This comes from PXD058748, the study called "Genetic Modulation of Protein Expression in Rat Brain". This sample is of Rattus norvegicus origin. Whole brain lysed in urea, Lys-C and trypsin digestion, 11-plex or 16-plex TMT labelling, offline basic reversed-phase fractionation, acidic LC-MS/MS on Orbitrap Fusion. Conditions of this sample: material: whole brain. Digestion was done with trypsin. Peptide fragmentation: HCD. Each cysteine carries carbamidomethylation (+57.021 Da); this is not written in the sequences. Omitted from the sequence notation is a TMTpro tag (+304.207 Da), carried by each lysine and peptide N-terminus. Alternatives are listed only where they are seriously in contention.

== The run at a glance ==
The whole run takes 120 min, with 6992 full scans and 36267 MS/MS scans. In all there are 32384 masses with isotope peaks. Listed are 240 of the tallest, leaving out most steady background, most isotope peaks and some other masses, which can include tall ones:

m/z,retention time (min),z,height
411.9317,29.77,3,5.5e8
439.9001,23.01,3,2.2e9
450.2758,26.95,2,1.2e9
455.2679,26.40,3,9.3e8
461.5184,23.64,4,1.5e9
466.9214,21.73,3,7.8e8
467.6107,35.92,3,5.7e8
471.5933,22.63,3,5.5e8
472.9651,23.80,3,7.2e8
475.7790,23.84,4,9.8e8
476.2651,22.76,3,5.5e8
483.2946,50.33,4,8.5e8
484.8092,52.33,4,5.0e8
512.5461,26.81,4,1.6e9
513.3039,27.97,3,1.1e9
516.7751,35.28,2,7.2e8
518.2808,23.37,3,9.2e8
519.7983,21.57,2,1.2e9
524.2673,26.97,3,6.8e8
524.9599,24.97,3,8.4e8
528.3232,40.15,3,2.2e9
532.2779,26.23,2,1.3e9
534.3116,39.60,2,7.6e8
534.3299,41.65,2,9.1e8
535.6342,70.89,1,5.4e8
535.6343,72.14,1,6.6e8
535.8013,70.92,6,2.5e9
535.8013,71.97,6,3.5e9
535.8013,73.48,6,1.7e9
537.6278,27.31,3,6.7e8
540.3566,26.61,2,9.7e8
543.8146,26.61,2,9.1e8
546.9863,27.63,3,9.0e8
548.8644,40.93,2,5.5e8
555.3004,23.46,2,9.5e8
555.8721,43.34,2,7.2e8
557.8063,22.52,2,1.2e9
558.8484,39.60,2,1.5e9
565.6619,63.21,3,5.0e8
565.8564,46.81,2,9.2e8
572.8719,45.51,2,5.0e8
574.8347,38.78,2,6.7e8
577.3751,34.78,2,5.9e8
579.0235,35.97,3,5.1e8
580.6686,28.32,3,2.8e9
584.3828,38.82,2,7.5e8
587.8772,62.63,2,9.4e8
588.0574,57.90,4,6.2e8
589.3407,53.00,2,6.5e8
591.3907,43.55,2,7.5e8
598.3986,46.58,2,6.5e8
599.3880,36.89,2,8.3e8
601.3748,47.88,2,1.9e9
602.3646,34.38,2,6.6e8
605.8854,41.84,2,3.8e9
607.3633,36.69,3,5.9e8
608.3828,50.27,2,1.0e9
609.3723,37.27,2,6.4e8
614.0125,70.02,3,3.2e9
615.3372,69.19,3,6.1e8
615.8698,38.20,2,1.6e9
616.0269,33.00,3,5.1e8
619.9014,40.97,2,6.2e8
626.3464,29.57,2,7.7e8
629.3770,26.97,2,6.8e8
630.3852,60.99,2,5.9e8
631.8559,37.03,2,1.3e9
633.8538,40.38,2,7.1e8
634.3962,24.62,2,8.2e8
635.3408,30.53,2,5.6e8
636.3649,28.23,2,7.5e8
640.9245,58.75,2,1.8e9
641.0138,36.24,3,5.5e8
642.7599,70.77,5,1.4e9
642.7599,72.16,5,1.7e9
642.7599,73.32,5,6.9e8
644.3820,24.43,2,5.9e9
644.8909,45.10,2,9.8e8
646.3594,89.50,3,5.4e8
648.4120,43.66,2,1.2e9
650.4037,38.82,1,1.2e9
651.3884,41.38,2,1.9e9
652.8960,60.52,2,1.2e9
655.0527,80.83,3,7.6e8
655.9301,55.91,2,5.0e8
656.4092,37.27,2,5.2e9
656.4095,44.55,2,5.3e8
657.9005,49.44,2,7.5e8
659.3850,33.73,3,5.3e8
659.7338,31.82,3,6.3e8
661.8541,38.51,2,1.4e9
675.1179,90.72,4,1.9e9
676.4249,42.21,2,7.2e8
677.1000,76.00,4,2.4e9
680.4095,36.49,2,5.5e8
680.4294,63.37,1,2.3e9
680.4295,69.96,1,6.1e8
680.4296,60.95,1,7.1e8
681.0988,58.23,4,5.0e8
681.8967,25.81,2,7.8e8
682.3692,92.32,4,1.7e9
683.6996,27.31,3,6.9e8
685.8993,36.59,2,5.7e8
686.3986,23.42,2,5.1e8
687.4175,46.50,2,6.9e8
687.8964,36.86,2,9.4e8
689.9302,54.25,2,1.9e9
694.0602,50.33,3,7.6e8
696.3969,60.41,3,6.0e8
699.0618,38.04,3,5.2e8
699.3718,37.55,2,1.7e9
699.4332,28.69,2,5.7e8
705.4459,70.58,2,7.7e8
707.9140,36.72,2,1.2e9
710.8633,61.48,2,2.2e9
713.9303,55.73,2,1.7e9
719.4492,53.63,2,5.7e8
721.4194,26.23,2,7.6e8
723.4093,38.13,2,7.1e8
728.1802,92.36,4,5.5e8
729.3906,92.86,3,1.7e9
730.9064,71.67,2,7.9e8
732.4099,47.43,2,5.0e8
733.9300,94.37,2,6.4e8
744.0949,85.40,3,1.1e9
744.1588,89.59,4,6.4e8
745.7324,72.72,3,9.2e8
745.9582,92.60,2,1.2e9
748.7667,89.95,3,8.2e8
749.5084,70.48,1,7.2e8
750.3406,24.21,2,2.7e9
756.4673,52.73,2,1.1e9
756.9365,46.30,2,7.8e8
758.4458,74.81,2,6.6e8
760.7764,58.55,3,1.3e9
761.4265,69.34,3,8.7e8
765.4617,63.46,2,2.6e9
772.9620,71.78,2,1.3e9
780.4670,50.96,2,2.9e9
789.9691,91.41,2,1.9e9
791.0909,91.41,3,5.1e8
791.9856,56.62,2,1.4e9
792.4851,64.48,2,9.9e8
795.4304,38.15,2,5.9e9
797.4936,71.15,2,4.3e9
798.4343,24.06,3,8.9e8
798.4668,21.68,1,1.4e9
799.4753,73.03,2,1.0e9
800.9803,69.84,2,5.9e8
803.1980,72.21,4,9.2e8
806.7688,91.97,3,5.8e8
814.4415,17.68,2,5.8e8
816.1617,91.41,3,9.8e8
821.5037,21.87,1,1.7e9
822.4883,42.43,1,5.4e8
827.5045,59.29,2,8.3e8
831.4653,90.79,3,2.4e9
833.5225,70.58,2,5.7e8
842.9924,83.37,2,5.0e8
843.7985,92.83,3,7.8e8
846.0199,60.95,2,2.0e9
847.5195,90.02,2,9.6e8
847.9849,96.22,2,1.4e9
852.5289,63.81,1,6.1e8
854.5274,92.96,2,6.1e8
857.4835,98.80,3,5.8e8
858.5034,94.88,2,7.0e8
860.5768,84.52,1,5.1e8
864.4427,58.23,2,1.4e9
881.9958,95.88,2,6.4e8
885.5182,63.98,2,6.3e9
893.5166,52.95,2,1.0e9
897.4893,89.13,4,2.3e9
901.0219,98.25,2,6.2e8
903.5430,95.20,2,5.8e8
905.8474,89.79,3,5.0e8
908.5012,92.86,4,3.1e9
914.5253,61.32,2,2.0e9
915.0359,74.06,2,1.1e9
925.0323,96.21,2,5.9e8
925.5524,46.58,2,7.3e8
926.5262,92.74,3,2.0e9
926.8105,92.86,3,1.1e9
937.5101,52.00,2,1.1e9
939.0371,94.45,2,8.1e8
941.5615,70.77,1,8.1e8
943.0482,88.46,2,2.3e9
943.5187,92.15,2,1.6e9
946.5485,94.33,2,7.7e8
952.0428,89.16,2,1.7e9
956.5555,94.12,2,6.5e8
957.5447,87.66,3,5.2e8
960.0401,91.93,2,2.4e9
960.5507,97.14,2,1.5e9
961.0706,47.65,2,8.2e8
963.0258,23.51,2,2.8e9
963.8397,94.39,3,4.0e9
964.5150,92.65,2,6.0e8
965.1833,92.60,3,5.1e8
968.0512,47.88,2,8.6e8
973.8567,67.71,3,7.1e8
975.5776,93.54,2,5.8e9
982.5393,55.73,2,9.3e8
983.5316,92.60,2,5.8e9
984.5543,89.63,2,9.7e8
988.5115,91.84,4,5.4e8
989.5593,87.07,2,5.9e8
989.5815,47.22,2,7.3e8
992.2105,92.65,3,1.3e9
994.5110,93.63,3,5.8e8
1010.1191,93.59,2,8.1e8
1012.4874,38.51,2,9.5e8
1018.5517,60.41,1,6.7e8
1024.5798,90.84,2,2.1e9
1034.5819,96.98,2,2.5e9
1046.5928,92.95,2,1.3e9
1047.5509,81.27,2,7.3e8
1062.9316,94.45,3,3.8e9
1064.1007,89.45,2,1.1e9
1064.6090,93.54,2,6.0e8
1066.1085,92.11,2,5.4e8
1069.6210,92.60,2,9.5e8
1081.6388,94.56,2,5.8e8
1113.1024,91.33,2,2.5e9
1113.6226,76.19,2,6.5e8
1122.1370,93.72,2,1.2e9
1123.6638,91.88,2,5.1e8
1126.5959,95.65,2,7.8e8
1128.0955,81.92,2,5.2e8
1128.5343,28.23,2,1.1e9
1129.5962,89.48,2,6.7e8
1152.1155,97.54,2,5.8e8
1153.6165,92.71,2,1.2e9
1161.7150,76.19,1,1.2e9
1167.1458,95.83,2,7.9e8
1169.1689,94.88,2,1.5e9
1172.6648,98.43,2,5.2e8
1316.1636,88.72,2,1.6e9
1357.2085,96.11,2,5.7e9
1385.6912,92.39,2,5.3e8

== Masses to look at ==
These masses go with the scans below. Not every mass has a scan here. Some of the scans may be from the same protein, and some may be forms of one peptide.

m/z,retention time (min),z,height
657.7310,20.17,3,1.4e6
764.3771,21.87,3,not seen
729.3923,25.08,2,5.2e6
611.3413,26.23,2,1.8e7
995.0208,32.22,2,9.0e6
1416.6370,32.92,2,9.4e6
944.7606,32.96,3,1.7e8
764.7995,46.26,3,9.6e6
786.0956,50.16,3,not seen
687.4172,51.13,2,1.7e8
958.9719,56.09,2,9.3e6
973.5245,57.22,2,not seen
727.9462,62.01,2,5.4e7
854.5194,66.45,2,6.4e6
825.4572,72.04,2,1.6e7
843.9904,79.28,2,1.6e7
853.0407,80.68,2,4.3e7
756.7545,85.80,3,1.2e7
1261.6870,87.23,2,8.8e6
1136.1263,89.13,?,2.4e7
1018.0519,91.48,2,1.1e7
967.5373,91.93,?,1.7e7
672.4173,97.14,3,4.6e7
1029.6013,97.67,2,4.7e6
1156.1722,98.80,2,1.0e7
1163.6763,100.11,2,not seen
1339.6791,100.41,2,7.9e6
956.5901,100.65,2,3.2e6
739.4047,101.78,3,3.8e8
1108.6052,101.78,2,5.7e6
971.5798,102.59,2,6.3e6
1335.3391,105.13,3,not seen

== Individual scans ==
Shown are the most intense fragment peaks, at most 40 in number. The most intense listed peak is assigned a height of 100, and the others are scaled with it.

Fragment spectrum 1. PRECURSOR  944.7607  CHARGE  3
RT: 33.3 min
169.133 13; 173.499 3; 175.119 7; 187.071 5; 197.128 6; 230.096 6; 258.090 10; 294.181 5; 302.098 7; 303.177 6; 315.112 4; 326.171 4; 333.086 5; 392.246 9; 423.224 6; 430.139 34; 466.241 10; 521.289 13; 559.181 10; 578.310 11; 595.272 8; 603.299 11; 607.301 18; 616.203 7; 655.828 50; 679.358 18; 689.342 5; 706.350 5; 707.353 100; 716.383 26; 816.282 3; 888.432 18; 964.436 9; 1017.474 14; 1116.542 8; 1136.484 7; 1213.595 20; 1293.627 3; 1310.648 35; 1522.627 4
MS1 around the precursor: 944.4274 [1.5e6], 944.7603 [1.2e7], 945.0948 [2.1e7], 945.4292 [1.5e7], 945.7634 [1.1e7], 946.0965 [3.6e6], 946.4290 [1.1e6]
ID: SEGEPCGDEGAEPPVEGDIHYQR (prob. 99%)
Peak assignments: 707.35 = b4; 655.83 = y11++; 1310.65 = y11; 430.14 = PCGD internal; 716.38 = y5; 1213.60 = y10; 607.30 = y10++; 679.36 = a4; 888.43 = y7; 1017.47 = y8; 169.13 = PV-CO internal; 521.29 = b2; 603.30 = y4; 578.31 = b3; 466.24 = y3; 258.09 = PC internal; 559.18 = PCGDE internal; 392.25 = b1; 964.44 = b6; 595.27 = PPVEGD internal; 1116.54 = y9; 175.12 = y1; 1136.48 = b8; 302.10 = GDE internal; 616.20 = PCGDEG internal; 197.13 = PV internal; 230.10 = PC-CO internal; 423.22 = EPPV internal; 303.18 = y2; 294.18 = PPV internal; 689.34 = b4-H2O; 187.07 = EG internal; 333.09 = CGD internal; 326.17 = PVE internal; 315.11 = PCG internal; 1522.63 = b12; 1293.63 = y11-NH3

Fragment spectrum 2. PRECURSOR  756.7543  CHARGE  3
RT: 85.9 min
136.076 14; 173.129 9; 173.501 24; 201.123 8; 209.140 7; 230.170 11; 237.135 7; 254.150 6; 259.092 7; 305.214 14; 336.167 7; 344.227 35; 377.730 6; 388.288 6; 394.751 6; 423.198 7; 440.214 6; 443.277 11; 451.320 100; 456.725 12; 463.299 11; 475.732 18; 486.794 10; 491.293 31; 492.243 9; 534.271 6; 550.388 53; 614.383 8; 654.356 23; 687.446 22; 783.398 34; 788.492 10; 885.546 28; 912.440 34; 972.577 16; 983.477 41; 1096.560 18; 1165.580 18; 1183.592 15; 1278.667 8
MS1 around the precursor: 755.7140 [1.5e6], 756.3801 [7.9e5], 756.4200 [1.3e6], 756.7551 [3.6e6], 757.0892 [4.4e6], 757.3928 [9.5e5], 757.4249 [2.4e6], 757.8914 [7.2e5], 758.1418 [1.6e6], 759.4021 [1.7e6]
ID: WYEEALSISPTHVK (prob. 99%)
Peak assignments: 451.32 = y1; 550.39 = y2; 983.48 = b5; 344.23 = y3++; 783.40 = b3; 912.44 = b4; 491.29 = b1; 885.55 = y5; 654.36 = b2; 687.45 = y3; 1165.58 = b7-H2O; 1096.56 = b6; 972.58 = y6; 1183.59 = b7; 136.08 = imm(Y); 305.21 = tag ion; 443.28 = y5++; 463.30 = a1; 788.49 = y4; 486.79 = y6++; 173.13 = LS-CO internal; 201.12 = LS internal; 1278.67 = b8-H2O; 237.14 = HV internal; 423.20 = SPTH internal; 209.14 = HV-CO internal; 336.17 = PTH internal; 259.09 = EE internal; 394.75 = y4++

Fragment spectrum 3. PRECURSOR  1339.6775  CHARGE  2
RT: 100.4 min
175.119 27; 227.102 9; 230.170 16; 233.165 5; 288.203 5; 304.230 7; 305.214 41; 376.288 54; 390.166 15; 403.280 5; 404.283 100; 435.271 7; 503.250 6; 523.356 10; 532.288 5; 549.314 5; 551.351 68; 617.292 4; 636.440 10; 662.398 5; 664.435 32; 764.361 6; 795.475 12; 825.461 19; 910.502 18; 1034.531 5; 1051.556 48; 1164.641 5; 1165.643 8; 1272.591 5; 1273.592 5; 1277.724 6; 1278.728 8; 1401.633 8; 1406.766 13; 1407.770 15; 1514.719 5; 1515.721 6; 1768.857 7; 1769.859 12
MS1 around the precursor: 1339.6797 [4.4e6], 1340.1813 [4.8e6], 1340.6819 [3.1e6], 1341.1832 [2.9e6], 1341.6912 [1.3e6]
ID: VFIMDSCDELIPEYLNFIR (prob. 99%)
Peak assignments: 404.28 = b1; 551.35 = b2; 376.29 = a1; 1051.56 = y8; 305.21 = tag ion; 664.44 = b3; 175.12 = y1; 825.46 = y6; 910.50 = b5; 1407.77 = y11 iso1; 390.17 = PEY internal; 1406.77 = y11; 1769.86 = y14 iso1; 795.48 = b4; 636.44 = a3; 523.36 = a2; 227.10 = PE internal; 1278.73 = y10 iso1; 1165.64 = y9 iso1; 1401.63 = b9; 1768.86 = y14; 435.27 = y3; 1515.72 = b10 iso1; 1277.72 = y10; 503.25 = IPEY internal; 764.36 = PEYLNF internal; 288.20 = y2; 549.31 = y4; 1164.64 = y9; 1273.59 = b8 iso1; 532.29 = y4-NH3; 1272.59 = b8; 1514.72 = b10; 1034.53 = y8-NH3; 662.40 = y5; 617.29 = PEYLN internal

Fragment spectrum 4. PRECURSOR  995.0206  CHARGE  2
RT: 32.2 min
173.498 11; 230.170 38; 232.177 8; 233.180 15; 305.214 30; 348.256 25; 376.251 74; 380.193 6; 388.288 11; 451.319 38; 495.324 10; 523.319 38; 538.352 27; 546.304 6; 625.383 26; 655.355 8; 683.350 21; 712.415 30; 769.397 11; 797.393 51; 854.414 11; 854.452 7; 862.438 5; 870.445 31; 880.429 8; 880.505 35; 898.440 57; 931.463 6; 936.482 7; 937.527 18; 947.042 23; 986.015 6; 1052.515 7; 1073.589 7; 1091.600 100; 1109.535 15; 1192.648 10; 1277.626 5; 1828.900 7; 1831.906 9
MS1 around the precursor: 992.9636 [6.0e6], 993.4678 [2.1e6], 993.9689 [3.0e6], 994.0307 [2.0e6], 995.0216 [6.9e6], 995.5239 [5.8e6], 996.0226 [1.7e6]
ID: AFCNTPGGPASSSK (prob. 99%)
Peak assignments: 1091.60 = y9; 376.25 = b1; 898.44 = b5; 797.39 = b4; 451.32 = y1; 523.32 = b2; 880.51 = y6; 870.45 = a5; 712.42 = y4; 305.21 = tag ion; 538.35 = y2; 625.38 = y3; 348.26 = a1; 683.35 = b3; 937.53 = y7; 1109.54 = b8; 769.40 = a4; 495.32 = a2; 1192.65 = y10; 655.36 = a3; 880.43 = b5-H2O; 1073.59 = y9-H2O; 1052.52 = b7; 546.30 = y9++; 986.02 = precursor-H2O++; 380.19 = PGGPA internal; 1277.63 = b10

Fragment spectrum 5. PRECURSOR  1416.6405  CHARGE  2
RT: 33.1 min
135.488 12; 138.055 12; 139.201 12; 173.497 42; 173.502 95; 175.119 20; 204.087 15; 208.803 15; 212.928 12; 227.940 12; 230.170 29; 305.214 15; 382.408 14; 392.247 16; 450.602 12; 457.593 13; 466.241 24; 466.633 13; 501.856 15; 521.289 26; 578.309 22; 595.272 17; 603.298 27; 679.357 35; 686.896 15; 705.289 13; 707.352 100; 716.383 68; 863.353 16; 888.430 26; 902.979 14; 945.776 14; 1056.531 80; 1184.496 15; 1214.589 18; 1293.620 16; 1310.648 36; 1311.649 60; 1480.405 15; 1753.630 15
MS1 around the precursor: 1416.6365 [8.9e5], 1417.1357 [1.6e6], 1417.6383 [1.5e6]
The same neutral mass as scan 1, in a different charge state and at about the same time. Shared peaks include scan 1's b3, b4, y1, y3, y4, y5, y7 and y11.
ID: SEGEPCGDEGAEPPVEGDIHYQR (prob. 90%)
Peak assignments: 707.35 = b4; 716.38 = y5; 1310.65 = y11; 679.36 = a4; 603.30 = y4; 521.29 = b2; 888.43 = y7; 466.24 = y3; 578.31 = b3; 175.12 = y1; 595.27 = PPVEGD internal; 1293.62 = y11-NH3; 392.25 = b1; 305.21 = tag ion

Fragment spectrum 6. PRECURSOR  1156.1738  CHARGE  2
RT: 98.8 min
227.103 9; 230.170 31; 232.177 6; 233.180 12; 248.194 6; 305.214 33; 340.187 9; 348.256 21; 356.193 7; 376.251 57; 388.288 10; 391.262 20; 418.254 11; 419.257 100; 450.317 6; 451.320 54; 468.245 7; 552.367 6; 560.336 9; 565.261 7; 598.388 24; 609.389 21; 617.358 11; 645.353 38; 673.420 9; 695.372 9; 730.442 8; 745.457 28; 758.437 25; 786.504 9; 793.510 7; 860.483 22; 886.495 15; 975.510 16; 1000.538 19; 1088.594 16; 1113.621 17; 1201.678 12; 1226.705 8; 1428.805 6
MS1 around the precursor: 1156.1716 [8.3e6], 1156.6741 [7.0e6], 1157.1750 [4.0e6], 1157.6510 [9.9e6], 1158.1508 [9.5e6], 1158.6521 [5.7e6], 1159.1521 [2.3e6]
ID: APSIIFIDELDAIGTK (prob. 99%)
Peak assignments: 376.25 = b1; 451.32 = y1; 305.21 = tag ion; 348.26 = a1; 609.39 = y3; 560.34 = b3; 673.42 = b4; 786.50 = b5; 793.51 = y5; 552.37 = y2

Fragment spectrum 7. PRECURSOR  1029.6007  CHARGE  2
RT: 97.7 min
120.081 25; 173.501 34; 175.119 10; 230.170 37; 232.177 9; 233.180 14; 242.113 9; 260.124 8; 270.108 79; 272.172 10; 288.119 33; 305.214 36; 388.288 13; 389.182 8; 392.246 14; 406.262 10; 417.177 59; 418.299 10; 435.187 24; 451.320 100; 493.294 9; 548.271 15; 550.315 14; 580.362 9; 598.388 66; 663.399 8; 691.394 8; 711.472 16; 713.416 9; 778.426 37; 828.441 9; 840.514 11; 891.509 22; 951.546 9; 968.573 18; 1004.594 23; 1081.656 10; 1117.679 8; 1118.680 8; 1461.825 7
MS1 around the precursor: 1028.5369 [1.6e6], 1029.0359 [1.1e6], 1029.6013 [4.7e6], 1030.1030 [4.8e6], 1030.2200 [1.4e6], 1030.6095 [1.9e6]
ID: TGLDVFESVLLEK (prob. 75%)
Peak assignments: 451.32 = y1; 305.21 = tag ion; 120.08 = imm(F); 406.26 = b1; 580.36 = y2; 663.40 = a4; 691.39 = b4

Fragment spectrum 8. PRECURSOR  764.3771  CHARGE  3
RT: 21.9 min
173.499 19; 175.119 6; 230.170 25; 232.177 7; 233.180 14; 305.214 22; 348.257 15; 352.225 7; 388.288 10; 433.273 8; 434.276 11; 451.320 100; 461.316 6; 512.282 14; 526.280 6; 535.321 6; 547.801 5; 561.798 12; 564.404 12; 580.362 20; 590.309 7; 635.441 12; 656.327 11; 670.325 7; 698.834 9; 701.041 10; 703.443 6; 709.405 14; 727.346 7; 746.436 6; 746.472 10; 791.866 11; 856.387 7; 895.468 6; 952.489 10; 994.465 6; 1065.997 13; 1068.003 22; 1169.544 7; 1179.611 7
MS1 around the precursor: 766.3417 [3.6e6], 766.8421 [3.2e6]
ID: RLESCTAGCGGEEEK (prob. 99%)
Peak assignments: 451.32 = y1; 305.21 = tag ion; 580.36 = y2; 709.41 = y3; 561.80 = b7++; 791.87 = b12++; 952.49 = y6; 698.83 = b10++; 1169.54 = y8; 590.31 = b8++; 1179.61 = b8; 727.35 = b11++; 856.39 = b13++; 352.23 = b3++; 670.33 = b9++; 526.28 = b6++; 461.32 = b1; 895.47 = y5; 703.44 = b3

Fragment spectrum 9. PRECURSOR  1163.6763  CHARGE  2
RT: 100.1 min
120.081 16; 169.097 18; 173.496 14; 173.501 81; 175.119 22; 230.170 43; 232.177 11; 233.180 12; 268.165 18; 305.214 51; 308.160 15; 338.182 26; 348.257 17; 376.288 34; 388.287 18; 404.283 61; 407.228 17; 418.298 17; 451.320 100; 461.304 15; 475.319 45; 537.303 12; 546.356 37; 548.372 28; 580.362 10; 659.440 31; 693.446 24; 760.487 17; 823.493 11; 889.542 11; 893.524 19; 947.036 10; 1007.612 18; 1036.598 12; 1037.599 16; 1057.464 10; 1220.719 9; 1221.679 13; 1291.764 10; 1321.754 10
ID: VAALTFEANVLAELEK (prob. 99%)
Peak assignments: 451.32 = y1; 404.28 = b1; 305.21 = tag ion; 475.32 = b2; 546.36 = b3; 376.29 = a1; 659.44 = b4; 693.45 = y3; 893.52 = y5; 760.49 = b5; 120.08 = imm(F); 1221.68 = b9; 1036.60 = b7; 889.54 = b6-H2O; 580.36 = y2

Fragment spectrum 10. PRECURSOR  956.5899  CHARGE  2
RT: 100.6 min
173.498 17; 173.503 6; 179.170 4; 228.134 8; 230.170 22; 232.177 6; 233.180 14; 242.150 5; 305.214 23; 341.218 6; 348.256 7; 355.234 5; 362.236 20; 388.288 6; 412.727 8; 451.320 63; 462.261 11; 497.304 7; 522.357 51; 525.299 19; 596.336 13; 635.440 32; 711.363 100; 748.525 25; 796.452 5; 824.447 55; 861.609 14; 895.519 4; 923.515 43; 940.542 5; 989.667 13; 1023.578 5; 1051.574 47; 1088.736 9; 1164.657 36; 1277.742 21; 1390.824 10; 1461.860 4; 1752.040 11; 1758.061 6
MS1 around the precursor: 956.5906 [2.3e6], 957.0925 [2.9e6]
ID: GYADIVQLLLAK (prob. 99%)
Peak assignments: 711.36 = b4; 451.32 = y1; 824.45 = b5; 522.36 = y2; 1051.57 = b7; 923.52 = b6; 1164.66 = b8; 635.44 = y3; 748.53 = y4; 305.21 = tag ion; 1277.74 = b9; 362.24 = b1; 525.30 = b2; 861.61 = y5; 989.67 = y6; 596.34 = b3; 1390.82 = b10; 1088.74 = y7; 228.13 = VQ internal; 497.30 = a2; 341.22 = IVQ internal; 355.23 = QLL internal; 1023.58 = a7; 242.15 = QL internal; 796.45 = a5; 895.52 = a6; 1461.86 = b11

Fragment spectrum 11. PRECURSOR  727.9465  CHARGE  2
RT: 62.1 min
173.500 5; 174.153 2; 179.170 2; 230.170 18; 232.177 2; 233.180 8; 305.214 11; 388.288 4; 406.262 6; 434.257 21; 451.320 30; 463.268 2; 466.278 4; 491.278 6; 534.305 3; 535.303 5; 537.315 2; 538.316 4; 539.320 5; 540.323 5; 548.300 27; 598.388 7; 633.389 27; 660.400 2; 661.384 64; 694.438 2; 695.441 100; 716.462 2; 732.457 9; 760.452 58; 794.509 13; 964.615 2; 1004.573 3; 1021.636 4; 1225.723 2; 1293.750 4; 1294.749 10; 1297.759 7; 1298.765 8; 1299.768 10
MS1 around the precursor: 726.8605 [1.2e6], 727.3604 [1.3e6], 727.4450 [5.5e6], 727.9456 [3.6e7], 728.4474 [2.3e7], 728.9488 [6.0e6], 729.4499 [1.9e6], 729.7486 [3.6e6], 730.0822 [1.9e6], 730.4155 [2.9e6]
ID: EGGIVPFK (prob. 99%)
Peak assignments: 695.44 = y3; 661.38 = b4; 760.45 = b5; 451.32 = y1; 548.30 = b3; 633.39 = a4; 434.26 = b1; 794.51 = y4; 305.21 = tag ion; 732.46 = a5; 598.39 = y2; 406.26 = a1; 491.28 = b2; 1021.64 = y7; 1004.57 = b7; 964.62 = y6

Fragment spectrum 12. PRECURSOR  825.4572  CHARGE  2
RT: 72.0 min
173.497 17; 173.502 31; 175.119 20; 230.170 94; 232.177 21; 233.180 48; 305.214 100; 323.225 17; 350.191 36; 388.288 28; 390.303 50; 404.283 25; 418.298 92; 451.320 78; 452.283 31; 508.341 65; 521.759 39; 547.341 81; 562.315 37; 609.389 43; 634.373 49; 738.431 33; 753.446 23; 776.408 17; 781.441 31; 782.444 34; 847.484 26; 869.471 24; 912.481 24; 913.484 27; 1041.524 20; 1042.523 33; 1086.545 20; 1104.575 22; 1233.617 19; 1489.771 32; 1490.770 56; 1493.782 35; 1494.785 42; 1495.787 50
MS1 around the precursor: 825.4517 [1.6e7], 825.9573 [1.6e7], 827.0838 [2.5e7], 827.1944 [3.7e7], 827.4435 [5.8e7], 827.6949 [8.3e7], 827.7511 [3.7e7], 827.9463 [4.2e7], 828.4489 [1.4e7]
ID: LESFMETGK (prob. 99%)
Peak assignments: 305.21 = tag ion; 418.30 = b1; 547.34 = b2; 451.32 = y1; 508.34 = y2; 390.30 = a1; 634.37 = b3; 609.39 = y3; 738.43 = y4; 781.44 = b4; 913.48 = b5 iso1; 912.48 = b5; 869.47 = y5; 753.45 = a4; 1086.55 = y7-NH3; 1041.52 = b6

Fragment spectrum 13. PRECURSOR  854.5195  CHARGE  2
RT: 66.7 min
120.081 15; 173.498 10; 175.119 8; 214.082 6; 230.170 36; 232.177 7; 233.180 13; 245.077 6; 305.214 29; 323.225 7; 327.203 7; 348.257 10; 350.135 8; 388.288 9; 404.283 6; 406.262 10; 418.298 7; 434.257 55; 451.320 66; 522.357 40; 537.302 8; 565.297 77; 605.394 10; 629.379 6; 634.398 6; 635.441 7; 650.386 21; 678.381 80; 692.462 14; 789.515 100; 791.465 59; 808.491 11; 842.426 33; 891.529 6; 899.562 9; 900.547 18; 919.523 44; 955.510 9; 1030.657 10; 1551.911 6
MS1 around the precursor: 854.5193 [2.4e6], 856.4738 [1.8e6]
ID: EMIIQPGIAK (prob. 99%)
Peak assignments: 789.52 = y5; 678.38 = b3; 565.30 = b2; 451.32 = y1; 791.47 = b4; 434.26 = b1; 919.52 = b5; 522.36 = y2; 305.21 = tag ion; 650.39 = a3; 900.55 = y6-NH3; 692.46 = y4; 406.26 = a1; 1030.66 = y7; 537.30 = a2; 635.44 = y3; 891.53 = a5; 629.38 = y9-NH3++

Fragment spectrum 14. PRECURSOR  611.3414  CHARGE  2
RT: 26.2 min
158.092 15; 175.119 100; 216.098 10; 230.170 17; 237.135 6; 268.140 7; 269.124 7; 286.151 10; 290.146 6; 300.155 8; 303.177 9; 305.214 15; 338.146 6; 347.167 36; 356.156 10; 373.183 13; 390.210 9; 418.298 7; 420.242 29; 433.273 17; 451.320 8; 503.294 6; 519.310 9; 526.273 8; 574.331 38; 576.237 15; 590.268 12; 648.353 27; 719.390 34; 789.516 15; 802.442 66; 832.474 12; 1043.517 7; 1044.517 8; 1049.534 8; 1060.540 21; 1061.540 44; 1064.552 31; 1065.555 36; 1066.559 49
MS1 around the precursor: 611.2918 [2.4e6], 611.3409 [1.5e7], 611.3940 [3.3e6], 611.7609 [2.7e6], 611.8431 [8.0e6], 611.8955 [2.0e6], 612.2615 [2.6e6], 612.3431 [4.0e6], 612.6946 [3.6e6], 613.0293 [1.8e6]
ID: DVEALSQR (prob. 99%)
Peak assignments: 175.12 = y1; 802.44 = y7; 574.33 = y5; 719.39 = b4; 420.24 = b1; 648.35 = b3; 158.09 = y1-NH3; 305.21 = tag ion; 373.18 = y3-NH3; 832.47 = b5; 286.15 = y2-NH3; 216.10 = SQ internal; 519.31 = b2; 303.18 = y2; 390.21 = y3; 300.16 = VEA internal; 503.29 = y4

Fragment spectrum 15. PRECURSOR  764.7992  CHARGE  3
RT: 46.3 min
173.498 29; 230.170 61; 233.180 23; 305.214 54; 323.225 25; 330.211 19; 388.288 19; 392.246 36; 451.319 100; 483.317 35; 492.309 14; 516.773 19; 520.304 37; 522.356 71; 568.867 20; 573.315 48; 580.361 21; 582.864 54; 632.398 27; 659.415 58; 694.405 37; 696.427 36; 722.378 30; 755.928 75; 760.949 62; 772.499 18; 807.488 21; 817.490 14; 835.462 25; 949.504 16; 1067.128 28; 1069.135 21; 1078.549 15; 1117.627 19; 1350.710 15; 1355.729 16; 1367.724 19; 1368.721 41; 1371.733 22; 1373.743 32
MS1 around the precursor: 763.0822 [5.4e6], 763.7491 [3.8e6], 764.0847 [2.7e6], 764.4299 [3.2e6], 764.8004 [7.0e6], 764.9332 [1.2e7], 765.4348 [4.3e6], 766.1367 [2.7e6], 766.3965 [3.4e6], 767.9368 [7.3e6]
ID: KLDAQVQELHAK (prob. 99%)
Peak assignments: 451.32 = y1; 522.36 = y2; 760.95 = b8++; 659.42 = y3; 305.21 = tag ion; 582.86 = b5++; 696.43 = b7++; 483.32 = b3++; 632.40 = b6++; 330.21 = y3++; 772.50 = y4; 817.49 = b9++

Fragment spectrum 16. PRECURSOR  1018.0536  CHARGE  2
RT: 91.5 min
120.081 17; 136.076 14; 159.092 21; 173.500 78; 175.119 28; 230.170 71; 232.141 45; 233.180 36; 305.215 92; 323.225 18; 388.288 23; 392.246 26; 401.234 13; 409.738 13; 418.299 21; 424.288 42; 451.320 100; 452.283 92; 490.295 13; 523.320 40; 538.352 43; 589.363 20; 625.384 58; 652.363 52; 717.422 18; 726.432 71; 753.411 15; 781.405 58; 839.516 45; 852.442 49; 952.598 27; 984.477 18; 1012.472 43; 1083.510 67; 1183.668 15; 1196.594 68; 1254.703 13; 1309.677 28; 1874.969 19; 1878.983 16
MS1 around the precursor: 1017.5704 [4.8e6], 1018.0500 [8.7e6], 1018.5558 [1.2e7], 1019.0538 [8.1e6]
ID: FAEEACALLTSSK (prob. 99%)
Peak assignments: 451.32 = y1; 305.22 = tag ion; 452.28 = b1; 726.43 = y4; 1196.59 = b8; 1083.51 = b7; 781.41 = b4; 625.38 = y3; 652.36 = b3; 852.44 = b5; 839.52 = y5; 538.35 = y2; 1012.47 = b6; 424.29 = a1; 523.32 = b2; 1309.68 = b9; 952.60 = y6; 984.48 = a6; 120.08 = imm(F); 1183.67 = y8; 753.41 = a4; 1254.70 = y9

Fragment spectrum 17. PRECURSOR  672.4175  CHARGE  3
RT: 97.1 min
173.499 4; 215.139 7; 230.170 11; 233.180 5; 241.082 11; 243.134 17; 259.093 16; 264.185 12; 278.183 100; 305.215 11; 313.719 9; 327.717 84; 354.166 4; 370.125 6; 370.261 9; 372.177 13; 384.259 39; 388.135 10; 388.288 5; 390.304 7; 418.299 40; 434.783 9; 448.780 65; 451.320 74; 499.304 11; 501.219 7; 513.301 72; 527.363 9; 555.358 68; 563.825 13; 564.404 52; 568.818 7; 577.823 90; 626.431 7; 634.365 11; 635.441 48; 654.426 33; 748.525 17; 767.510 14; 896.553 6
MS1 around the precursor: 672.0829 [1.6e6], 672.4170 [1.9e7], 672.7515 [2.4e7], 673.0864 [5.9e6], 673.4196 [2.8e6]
ID: LHVLEEELLALK (prob. 99%)
Peak assignments: 278.18 = b2++; 577.82 = b7++; 327.72 = b3++; 451.32 = y1; 513.30 = b6++; 555.36 = b2; 448.78 = b5++; 564.40 = y2; 635.44 = y3; 418.30 = b1; 384.26 = b4++; 654.43 = b3; 748.53 = y4; 243.13 = LE internal; 259.09 = EE internal; 767.51 = b4; 372.18 = LEE internal; 305.22 = tag ion; 634.37 = b8++; 241.08 = EE-H2O internal; 388.14 = EEE internal; 527.36 = a2; 626.43 = a3; 390.30 = a1; 215.14 = LE-CO internal; 501.22 = LEEE internal; 568.82 = b7-H2O++; 370.13 = EEE-H2O internal; 896.55 = b5; 354.17 = LEE-H2O internal

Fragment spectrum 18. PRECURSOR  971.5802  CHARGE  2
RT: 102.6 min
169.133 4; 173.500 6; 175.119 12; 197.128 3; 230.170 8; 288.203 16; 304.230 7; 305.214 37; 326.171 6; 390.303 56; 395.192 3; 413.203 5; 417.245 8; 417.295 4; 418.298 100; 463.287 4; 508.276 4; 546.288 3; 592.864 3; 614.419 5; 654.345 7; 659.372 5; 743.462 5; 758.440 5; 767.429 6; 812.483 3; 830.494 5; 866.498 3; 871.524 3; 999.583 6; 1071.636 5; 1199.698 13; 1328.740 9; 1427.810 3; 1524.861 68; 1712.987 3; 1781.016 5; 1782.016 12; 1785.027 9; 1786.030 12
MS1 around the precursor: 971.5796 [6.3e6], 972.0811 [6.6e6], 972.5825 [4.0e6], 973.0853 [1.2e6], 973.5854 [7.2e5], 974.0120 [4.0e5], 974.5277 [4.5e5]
ID: LPVESIQIVLEELR (prob. 99%)
Peak assignments: 418.30 = b1; 1524.86 = y13; 390.30 = a1; 305.21 = tag ion; 288.20 = y2; 1199.70 = y10; 175.12 = y1; 1328.74 = y11; 417.25 = y3; 654.35 = PVESIQ internal; 999.58 = y8; 326.17 = PVE internal; 1071.64 = b7; 614.42 = b3; 743.46 = b4; 659.37 = y5; 830.49 = b5; 758.44 = y6; 413.20 = PVES internal; 169.13 = PV-CO internal; 871.52 = y7; 812.48 = b5-H2O; 546.29 = y4; 197.13 = PV internal; 1427.81 = y12

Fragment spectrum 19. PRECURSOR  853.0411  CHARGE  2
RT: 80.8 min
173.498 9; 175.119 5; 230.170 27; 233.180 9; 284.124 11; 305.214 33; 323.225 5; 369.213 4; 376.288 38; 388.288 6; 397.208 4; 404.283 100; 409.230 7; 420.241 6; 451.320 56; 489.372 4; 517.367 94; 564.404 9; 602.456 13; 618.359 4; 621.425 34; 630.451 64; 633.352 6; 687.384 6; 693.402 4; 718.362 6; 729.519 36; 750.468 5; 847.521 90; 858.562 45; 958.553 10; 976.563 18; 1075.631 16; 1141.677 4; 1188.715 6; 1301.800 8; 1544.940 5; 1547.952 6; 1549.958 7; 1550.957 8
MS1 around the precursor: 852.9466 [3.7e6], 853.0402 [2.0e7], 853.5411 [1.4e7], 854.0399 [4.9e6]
ID: VLIVEPEGIK (prob. 99%)
Peak assignments: 404.28 = b1; 517.37 = b2; 847.52 = y5; 630.45 = b3; 451.32 = y1; 858.56 = b5; 376.29 = a1; 729.52 = b4; 621.43 = y3; 305.21 = tag ion; 976.56 = y6; 1075.63 = y7; 602.46 = a3; 284.12 = PEG internal; 958.55 = y6-H2O; 564.40 = y2; 1301.80 = y9; 1188.72 = y8; 750.47 = y4; 489.37 = a2; 397.21 = PEGI internal; 1141.68 = b8

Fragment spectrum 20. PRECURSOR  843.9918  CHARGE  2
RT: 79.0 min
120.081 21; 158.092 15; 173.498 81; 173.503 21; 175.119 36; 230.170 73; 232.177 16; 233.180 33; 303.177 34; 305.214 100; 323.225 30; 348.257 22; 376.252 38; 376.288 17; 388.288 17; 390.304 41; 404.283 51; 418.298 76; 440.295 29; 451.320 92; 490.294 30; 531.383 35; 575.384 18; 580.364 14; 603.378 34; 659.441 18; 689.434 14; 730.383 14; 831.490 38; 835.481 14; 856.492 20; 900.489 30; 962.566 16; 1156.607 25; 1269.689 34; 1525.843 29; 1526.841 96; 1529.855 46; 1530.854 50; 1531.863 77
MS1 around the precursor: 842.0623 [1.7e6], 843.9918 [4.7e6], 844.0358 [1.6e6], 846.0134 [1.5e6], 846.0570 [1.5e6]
ID: LLQQGLAQVEAGR (prob. 99%)
Peak assignments: 305.21 = tag ion; 418.30 = b1; 390.30 = a1; 175.12 = y1; 531.38 = b2; 1269.69 = y12; 303.18 = y3; 900.49 = y9; 1156.61 = y11; 659.44 = b3; 158.09 = y1-NH3; 835.48 = precursor-NH3++; 730.38 = y7

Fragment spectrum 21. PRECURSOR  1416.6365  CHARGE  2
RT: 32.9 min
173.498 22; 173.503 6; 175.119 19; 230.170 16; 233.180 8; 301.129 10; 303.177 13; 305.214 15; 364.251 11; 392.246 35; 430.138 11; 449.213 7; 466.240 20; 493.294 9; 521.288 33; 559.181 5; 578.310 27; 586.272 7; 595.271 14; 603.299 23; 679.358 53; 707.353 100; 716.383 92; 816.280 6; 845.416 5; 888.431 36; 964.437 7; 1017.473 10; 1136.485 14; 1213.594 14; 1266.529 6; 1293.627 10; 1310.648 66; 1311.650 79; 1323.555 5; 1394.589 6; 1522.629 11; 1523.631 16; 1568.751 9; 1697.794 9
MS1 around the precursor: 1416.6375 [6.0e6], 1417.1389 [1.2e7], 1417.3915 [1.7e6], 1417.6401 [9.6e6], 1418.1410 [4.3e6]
Same neutral mass as scan 1, at another charge and at about the same time. Recurring here: scan 1's y2, y3, y4, y5, y7, y8, y10 and y11.
ID: SEGEPCGDEGAEPPVEGDIHYQR (prob. 99%)
Peak assignments: 707.35 = b4; 716.38 = y5; 1311.65 = y11 iso1; 1310.65 = y11; 679.36 = a4; 888.43 = y7; 392.25 = b1; 521.29 = b2; 578.31 = b3; 603.30 = y4; 466.24 = y3; 175.12 = y1; 1523.63 = b12 iso1; 305.21 = tag ion; 1213.59 = y10; 595.27 = PPVEGD internal; 1136.49 = b8; 303.18 = y2; 430.14 = PCGD internal; 1522.63 = b12; 364.25 = a1; 1017.47 = y8; 301.13 = HY internal; 1293.63 = y11-NH3; 493.29 = a2; 586.27 = y4-NH3; 964.44 = b6; 449.21 = y3-NH3; 559.18 = PCGDE internal

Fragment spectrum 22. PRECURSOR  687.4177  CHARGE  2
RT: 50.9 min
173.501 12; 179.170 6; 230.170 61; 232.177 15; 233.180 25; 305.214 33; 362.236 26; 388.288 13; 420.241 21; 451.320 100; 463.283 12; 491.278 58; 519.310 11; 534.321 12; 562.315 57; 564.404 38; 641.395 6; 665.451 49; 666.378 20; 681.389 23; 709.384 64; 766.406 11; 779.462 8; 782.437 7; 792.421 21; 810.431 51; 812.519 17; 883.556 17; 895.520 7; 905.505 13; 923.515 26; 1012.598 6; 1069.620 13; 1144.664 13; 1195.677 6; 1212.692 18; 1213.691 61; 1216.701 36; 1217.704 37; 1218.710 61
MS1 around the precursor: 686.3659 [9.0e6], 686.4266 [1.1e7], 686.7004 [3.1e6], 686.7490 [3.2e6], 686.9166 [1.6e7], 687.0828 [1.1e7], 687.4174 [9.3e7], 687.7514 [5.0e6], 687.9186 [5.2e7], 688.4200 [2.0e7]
ID: GEAFTLK (prob. 99%)
Peak assignments: 451.32 = y1; 709.38 = b4; 491.28 = b2; 562.32 = b3; 810.43 = b5; 665.45 = y3; 564.40 = y2; 305.21 = tag ion; 362.24 = b1; 923.52 = b6; 681.39 = a4; 792.42 = b5-H2O; 883.56 = y5; 812.52 = y4; 905.51 = b6-H2O; 534.32 = a3; 463.28 = a2; 782.44 = a5; 895.52 = a6; 1012.60 = y6

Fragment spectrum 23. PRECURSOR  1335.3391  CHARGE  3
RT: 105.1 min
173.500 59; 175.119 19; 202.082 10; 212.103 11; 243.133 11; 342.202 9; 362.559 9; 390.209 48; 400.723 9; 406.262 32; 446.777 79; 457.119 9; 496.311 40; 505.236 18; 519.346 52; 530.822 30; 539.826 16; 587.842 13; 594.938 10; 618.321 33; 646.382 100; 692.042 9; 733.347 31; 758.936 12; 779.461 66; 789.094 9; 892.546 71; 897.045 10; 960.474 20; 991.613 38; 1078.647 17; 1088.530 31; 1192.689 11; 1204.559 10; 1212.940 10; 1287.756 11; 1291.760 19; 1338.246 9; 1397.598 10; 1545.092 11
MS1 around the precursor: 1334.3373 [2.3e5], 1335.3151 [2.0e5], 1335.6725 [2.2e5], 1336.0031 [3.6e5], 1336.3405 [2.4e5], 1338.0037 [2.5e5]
ID: TLPYLVSNVIELLDVDPNDQEEDGANIDLDSQR (prob. 90%)
Peak assignments: 892.55 = b5; 779.46 = b4; 519.35 = b2; 390.21 = y3; 991.61 = b6; 618.32 = y5; 406.26 = b1; 733.35 = y6; 1088.53 = y10; 960.47 = y8; 175.12 = y1; 1291.76 = b9; 505.24 = y4; 1078.65 = b7; 243.13 = IE internal; 212.10 = PN internal; 1192.69 = b8; 202.08 = SN internal; 342.20 = VIE internal

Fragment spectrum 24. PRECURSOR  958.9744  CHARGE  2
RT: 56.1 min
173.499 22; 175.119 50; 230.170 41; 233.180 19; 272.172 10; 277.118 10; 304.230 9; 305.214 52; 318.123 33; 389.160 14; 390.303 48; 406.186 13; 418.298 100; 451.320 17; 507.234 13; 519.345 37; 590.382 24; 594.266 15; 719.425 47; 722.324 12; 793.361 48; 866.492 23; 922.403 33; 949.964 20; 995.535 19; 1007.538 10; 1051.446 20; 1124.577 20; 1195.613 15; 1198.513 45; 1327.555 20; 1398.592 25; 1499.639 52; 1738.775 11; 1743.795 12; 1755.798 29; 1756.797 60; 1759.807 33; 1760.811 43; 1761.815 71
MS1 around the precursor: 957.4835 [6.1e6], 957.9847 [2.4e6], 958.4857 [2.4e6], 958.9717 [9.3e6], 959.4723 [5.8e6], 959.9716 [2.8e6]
ID: LTAEFEEAQSTACR (prob. 99%)
Peak assignments: 418.30 = b1; 1499.64 = y13; 305.21 = tag ion; 175.12 = y1; 390.30 = a1; 793.36 = y7; 719.43 = b4; 1198.51 = y10; 519.35 = b2; 318.12 = y2-NH3; 922.40 = y8; 1398.59 = y12; 590.38 = b3; 866.49 = b5; 1327.56 = y11; 1124.58 = b7; 949.96 = precursor-H2O++; 1051.45 = y9; 995.54 = b6; 1195.61 = b8; 594.27 = y5; 389.16 = y3-NH3; 507.23 = y4; 406.19 = y3; 722.32 = y6; 277.12 = EF internal

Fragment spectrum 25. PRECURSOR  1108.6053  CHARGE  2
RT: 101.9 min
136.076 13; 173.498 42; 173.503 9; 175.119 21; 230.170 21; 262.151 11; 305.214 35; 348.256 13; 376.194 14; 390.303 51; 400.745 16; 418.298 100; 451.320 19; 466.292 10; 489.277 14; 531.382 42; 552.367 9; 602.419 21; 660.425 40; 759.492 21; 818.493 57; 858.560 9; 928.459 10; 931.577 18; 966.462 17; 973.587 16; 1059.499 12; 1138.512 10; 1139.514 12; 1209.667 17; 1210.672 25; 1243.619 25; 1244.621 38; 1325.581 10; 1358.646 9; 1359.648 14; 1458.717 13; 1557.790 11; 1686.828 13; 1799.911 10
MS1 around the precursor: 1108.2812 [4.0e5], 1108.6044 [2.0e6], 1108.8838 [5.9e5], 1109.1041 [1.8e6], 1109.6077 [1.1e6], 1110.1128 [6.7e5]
ID: IIEVVDAIMTTAQSHQR (prob. 99%)
Peak assignments: 418.30 = b1; 390.30 = a1; 531.38 = b2; 660.43 = b3; 305.21 = tag ion; 1243.62 = y11; 759.49 = b4; 175.12 = y1; 973.59 = b6; 1359.65 = y12 iso1; 1059.50 = y9; 928.46 = y8; 1358.65 = y12; 858.56 = b5

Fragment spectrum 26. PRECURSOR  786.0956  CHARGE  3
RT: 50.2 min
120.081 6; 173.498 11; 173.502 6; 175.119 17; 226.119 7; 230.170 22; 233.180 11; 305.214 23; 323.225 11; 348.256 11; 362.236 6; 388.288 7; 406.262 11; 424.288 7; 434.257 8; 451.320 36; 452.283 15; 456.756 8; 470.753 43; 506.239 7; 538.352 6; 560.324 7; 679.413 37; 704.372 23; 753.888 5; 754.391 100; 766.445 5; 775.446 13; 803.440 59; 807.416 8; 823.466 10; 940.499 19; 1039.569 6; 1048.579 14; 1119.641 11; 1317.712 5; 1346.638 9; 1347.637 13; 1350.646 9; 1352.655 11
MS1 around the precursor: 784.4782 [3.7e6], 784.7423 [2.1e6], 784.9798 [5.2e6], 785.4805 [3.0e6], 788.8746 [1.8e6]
ID: GPGMGVHVPATPQGSPMK (prob. 99%)
Peak assignments: 803.44 = b6; 470.75 = b7++; 679.41 = y3; 451.32 = y1; 704.37 = b5; 305.21 = tag ion; 940.50 = b7; 1048.58 = y7; 775.45 = a6; 823.47 = y5; 226.12 = PQ internal; 362.24 = b1; 1039.57 = b8; 766.45 = y4; 1317.71 = y10

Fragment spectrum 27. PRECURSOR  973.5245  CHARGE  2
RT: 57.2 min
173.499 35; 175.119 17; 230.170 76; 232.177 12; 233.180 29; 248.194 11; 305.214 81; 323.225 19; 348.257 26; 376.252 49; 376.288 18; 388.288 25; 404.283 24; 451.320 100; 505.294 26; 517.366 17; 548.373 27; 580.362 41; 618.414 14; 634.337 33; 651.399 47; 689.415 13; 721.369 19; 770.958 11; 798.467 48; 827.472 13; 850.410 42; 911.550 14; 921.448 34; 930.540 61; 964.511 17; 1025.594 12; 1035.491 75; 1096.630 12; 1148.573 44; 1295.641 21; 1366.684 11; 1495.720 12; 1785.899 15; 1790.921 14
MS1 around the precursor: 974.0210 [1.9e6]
ID: AEESEANIFAEK (prob. 99%)
Peak assignments: 451.32 = y1; 305.21 = tag ion; 1035.49 = b7; 376.25 = b1; 798.47 = y4; 651.40 = y3; 1148.57 = b8; 850.41 = b5; 580.36 = y2; 921.45 = b6; 634.34 = b3; 348.26 = a1; 505.29 = b2; 1295.64 = b9; 721.37 = b4; 964.51 = precursor-H2O++; 911.55 = y5; 1025.59 = y6; 1096.63 = y7; 1495.72 = b11; 1366.68 = b10

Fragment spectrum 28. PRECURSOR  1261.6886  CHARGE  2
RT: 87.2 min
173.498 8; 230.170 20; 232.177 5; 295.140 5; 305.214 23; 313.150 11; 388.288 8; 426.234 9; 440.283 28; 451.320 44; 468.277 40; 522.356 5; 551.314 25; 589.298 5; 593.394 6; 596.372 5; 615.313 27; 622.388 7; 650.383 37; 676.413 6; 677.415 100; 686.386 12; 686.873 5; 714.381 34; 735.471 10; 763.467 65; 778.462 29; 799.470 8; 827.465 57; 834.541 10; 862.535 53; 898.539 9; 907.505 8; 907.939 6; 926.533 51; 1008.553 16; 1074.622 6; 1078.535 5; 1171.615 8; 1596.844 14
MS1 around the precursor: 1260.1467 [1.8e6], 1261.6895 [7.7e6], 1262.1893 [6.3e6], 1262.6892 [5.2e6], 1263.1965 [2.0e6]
ID: YM[Oxidation]VLVPSQLYTETPEK (prob. 99%)
Peak assignments: 677.42 = y3; 763.47 = b4-CH4SO; 827.47 = b4; 862.54 = b5-CH4SO; 926.53 = b5; 451.32 = y1; 468.28 = b1; 650.38 = b3-CH4SO; 714.38 = b3; 778.46 = y4; 440.28 = a1; 615.31 = b2; 551.31 = b2-CH4SO; 305.21 = tag ion; 1008.55 = y6; 1596.84 = y11; 686.39 = a3; 313.15 = PSQ internal; 426.23 = PSQL internal; 898.54 = a5; 907.51 = y5; 1171.62 = y7; 799.47 = a4; 295.14 = PSQ-H2O internal; 589.30 = PSQLY internal

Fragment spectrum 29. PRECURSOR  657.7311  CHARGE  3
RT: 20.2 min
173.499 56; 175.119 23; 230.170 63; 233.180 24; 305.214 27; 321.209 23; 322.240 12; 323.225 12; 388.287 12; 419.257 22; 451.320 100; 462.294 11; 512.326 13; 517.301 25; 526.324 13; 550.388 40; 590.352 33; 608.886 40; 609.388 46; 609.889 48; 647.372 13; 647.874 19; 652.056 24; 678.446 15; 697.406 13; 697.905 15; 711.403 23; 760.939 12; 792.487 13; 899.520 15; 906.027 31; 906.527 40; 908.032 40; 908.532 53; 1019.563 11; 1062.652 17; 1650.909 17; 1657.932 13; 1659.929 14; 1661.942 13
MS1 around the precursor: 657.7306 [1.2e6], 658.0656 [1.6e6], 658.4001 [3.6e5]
ID: KGEGAQNQVK (prob. 99%)
Peak assignments: 451.32 = y1; 550.39 = y2; 590.35 = b6++; 305.21 = tag ion; 652.06 = precursor-NH3+++; 711.40 = b8++; 647.87 = b7++ iso1; 678.45 = y3; 792.49 = y4; 526.32 = b5++; 647.37 = b7++; 760.94 = b9++; 462.29 = b3++

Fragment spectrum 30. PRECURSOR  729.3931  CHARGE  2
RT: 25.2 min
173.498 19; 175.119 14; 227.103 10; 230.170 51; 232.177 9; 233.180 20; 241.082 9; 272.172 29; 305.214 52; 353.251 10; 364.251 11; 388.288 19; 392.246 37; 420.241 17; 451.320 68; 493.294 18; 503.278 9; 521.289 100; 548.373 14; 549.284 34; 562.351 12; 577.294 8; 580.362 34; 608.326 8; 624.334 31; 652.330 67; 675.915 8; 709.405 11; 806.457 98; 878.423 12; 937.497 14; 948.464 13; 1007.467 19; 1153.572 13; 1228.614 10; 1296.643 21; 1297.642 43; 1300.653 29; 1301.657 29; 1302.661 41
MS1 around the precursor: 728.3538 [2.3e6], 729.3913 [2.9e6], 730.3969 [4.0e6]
ID: SEMPEEK (prob. 99%)
Peak assignments: 521.29 = b2; 806.46 = y4; 451.32 = y1; 652.33 = b3; 305.21 = tag ion; 392.25 = b1; 580.36 = y2; 624.33 = a3; 1007.47 = b6; 493.29 = a2; 937.50 = y5; 878.42 = b5; 562.35 = y2-H2O; 709.41 = y3; 364.25 = a1; 227.10 = PE internal; 503.28 = b2-H2O

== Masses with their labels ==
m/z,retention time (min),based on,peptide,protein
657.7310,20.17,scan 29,KGEGAQNQVK,Rrbp1
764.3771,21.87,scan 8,RLESCTAGCGGEEEK,Osbp2
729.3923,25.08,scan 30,SEMPEEK,Atp2b4
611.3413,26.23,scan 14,DVEALSQR,Myh10
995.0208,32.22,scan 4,AFCNTPGGPASSSK,Osbp2
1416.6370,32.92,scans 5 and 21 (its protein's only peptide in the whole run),SEGEPCGDEGAEPPVEGDIHYQR,Slc32a1 (rests on one peptide)
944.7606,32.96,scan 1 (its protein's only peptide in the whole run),SEGEPCGDEGAEPPVEGDIHYQR,Slc32a1 (rests on one peptide)
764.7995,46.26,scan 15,KLDAQVQELHAK,Myh10
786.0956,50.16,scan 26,GPGMGVHVPATPQGSPMK,Tbcel
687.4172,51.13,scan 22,GEAFTLK,A1i3 (or a close relative)
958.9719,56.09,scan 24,LTAEFEEAQSTACR,Rrbp1
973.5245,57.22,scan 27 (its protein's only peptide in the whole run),AEESEANIFAEK,Zfp638 (rests on one peptide)
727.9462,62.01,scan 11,EGGIVPFK,Atp2b4
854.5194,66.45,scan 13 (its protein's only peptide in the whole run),EMIIQPGIAK,Tbc1d13 (rests on one peptide)
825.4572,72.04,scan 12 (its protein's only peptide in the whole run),LESFMETGK,Prkra (rests on one peptide)
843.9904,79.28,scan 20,LLQQGLAQVEAGR,Vgf
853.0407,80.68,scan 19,VLIVEPEGIK,A1i3 (or a close relative)
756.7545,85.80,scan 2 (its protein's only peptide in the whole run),WYEEALSISPTHVK,Ttc7b (rests on one peptide)
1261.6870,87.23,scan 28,YM[Oxidation]VLVPSQLYTETPEK,A1i3 (or a close relative)
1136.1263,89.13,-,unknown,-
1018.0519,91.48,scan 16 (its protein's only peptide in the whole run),FAEEACALLTSSK,Vwf (rests on one peptide)
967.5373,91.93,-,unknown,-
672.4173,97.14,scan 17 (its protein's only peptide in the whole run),LHVLEEELLALK,Hibch (rests on one peptide)
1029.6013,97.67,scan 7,TGLDVFESVLLEK (uncertain),"Naaladl2, if the peptide is right"
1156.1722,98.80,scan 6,APSIIFIDELDAIGTK,Psmc3
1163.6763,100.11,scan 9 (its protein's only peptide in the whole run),VAALTFEANVLAELEK,Rab34 (rests on one peptide)
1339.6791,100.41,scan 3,VFIMDSCDELIPEYLNFIR,Hsp90ab1
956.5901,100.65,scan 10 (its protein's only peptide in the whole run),GYADIVQLLLAK,Ostf1 (rests on one peptide)
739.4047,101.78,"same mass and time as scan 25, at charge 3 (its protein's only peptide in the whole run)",IIEVVDAIMTTAQSHQR,Pfkp (rests on one peptide)
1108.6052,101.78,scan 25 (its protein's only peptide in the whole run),IIEVVDAIMTTAQSHQR,Pfkp (rests on one peptide)
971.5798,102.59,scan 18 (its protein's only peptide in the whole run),LPVESIQIVLEELR,Vps25 (rests on one peptide)
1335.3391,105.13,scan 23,TLPYLVSNVIELLDVDPNDQEEDGANIDLDSQR,Psmc3

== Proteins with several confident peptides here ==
- Scans 4 and 8: 2 peptides of Oxysterol-binding protein (Osbp2, D3ZHG4). These scans cover residues 402-415 and 888-902 of its 947 residues.
- Scans 6 and 23: 2 peptides of 26S proteasome regulatory subunit 6A (Psmc3, Q63569). These scans cover residues 85-117 and 279-294 of its 439 residues.
- Scans 11 and 30: 2 peptides of Plasma membrane calcium-transporting ATPase 4 (Atp2b4, Q64542). These scans cover residues 555-561 and 608-615 of its 1203 residues.
- Scans 14 and 15: 2 peptides of Myosin-10 (Myh10, Q9JLT0). These scans cover residues 1256-1267 and 1400-1407 of its 1976 residues.
- Scans 19, 22 and 28: 3 peptides of Alpha-1-inhibitor 3 (A1i3, P14046). These scans cover residues 31-46, 808-814 and 905-914 of its 1477 residues. Each could also come from a close relative.
- Scans 24 and 29: 2 peptides of Ribosome-binding protein 1 (Rrbp1, F1M853). These scans cover residues 230-239 and 1354-1367 of its 1453 residues.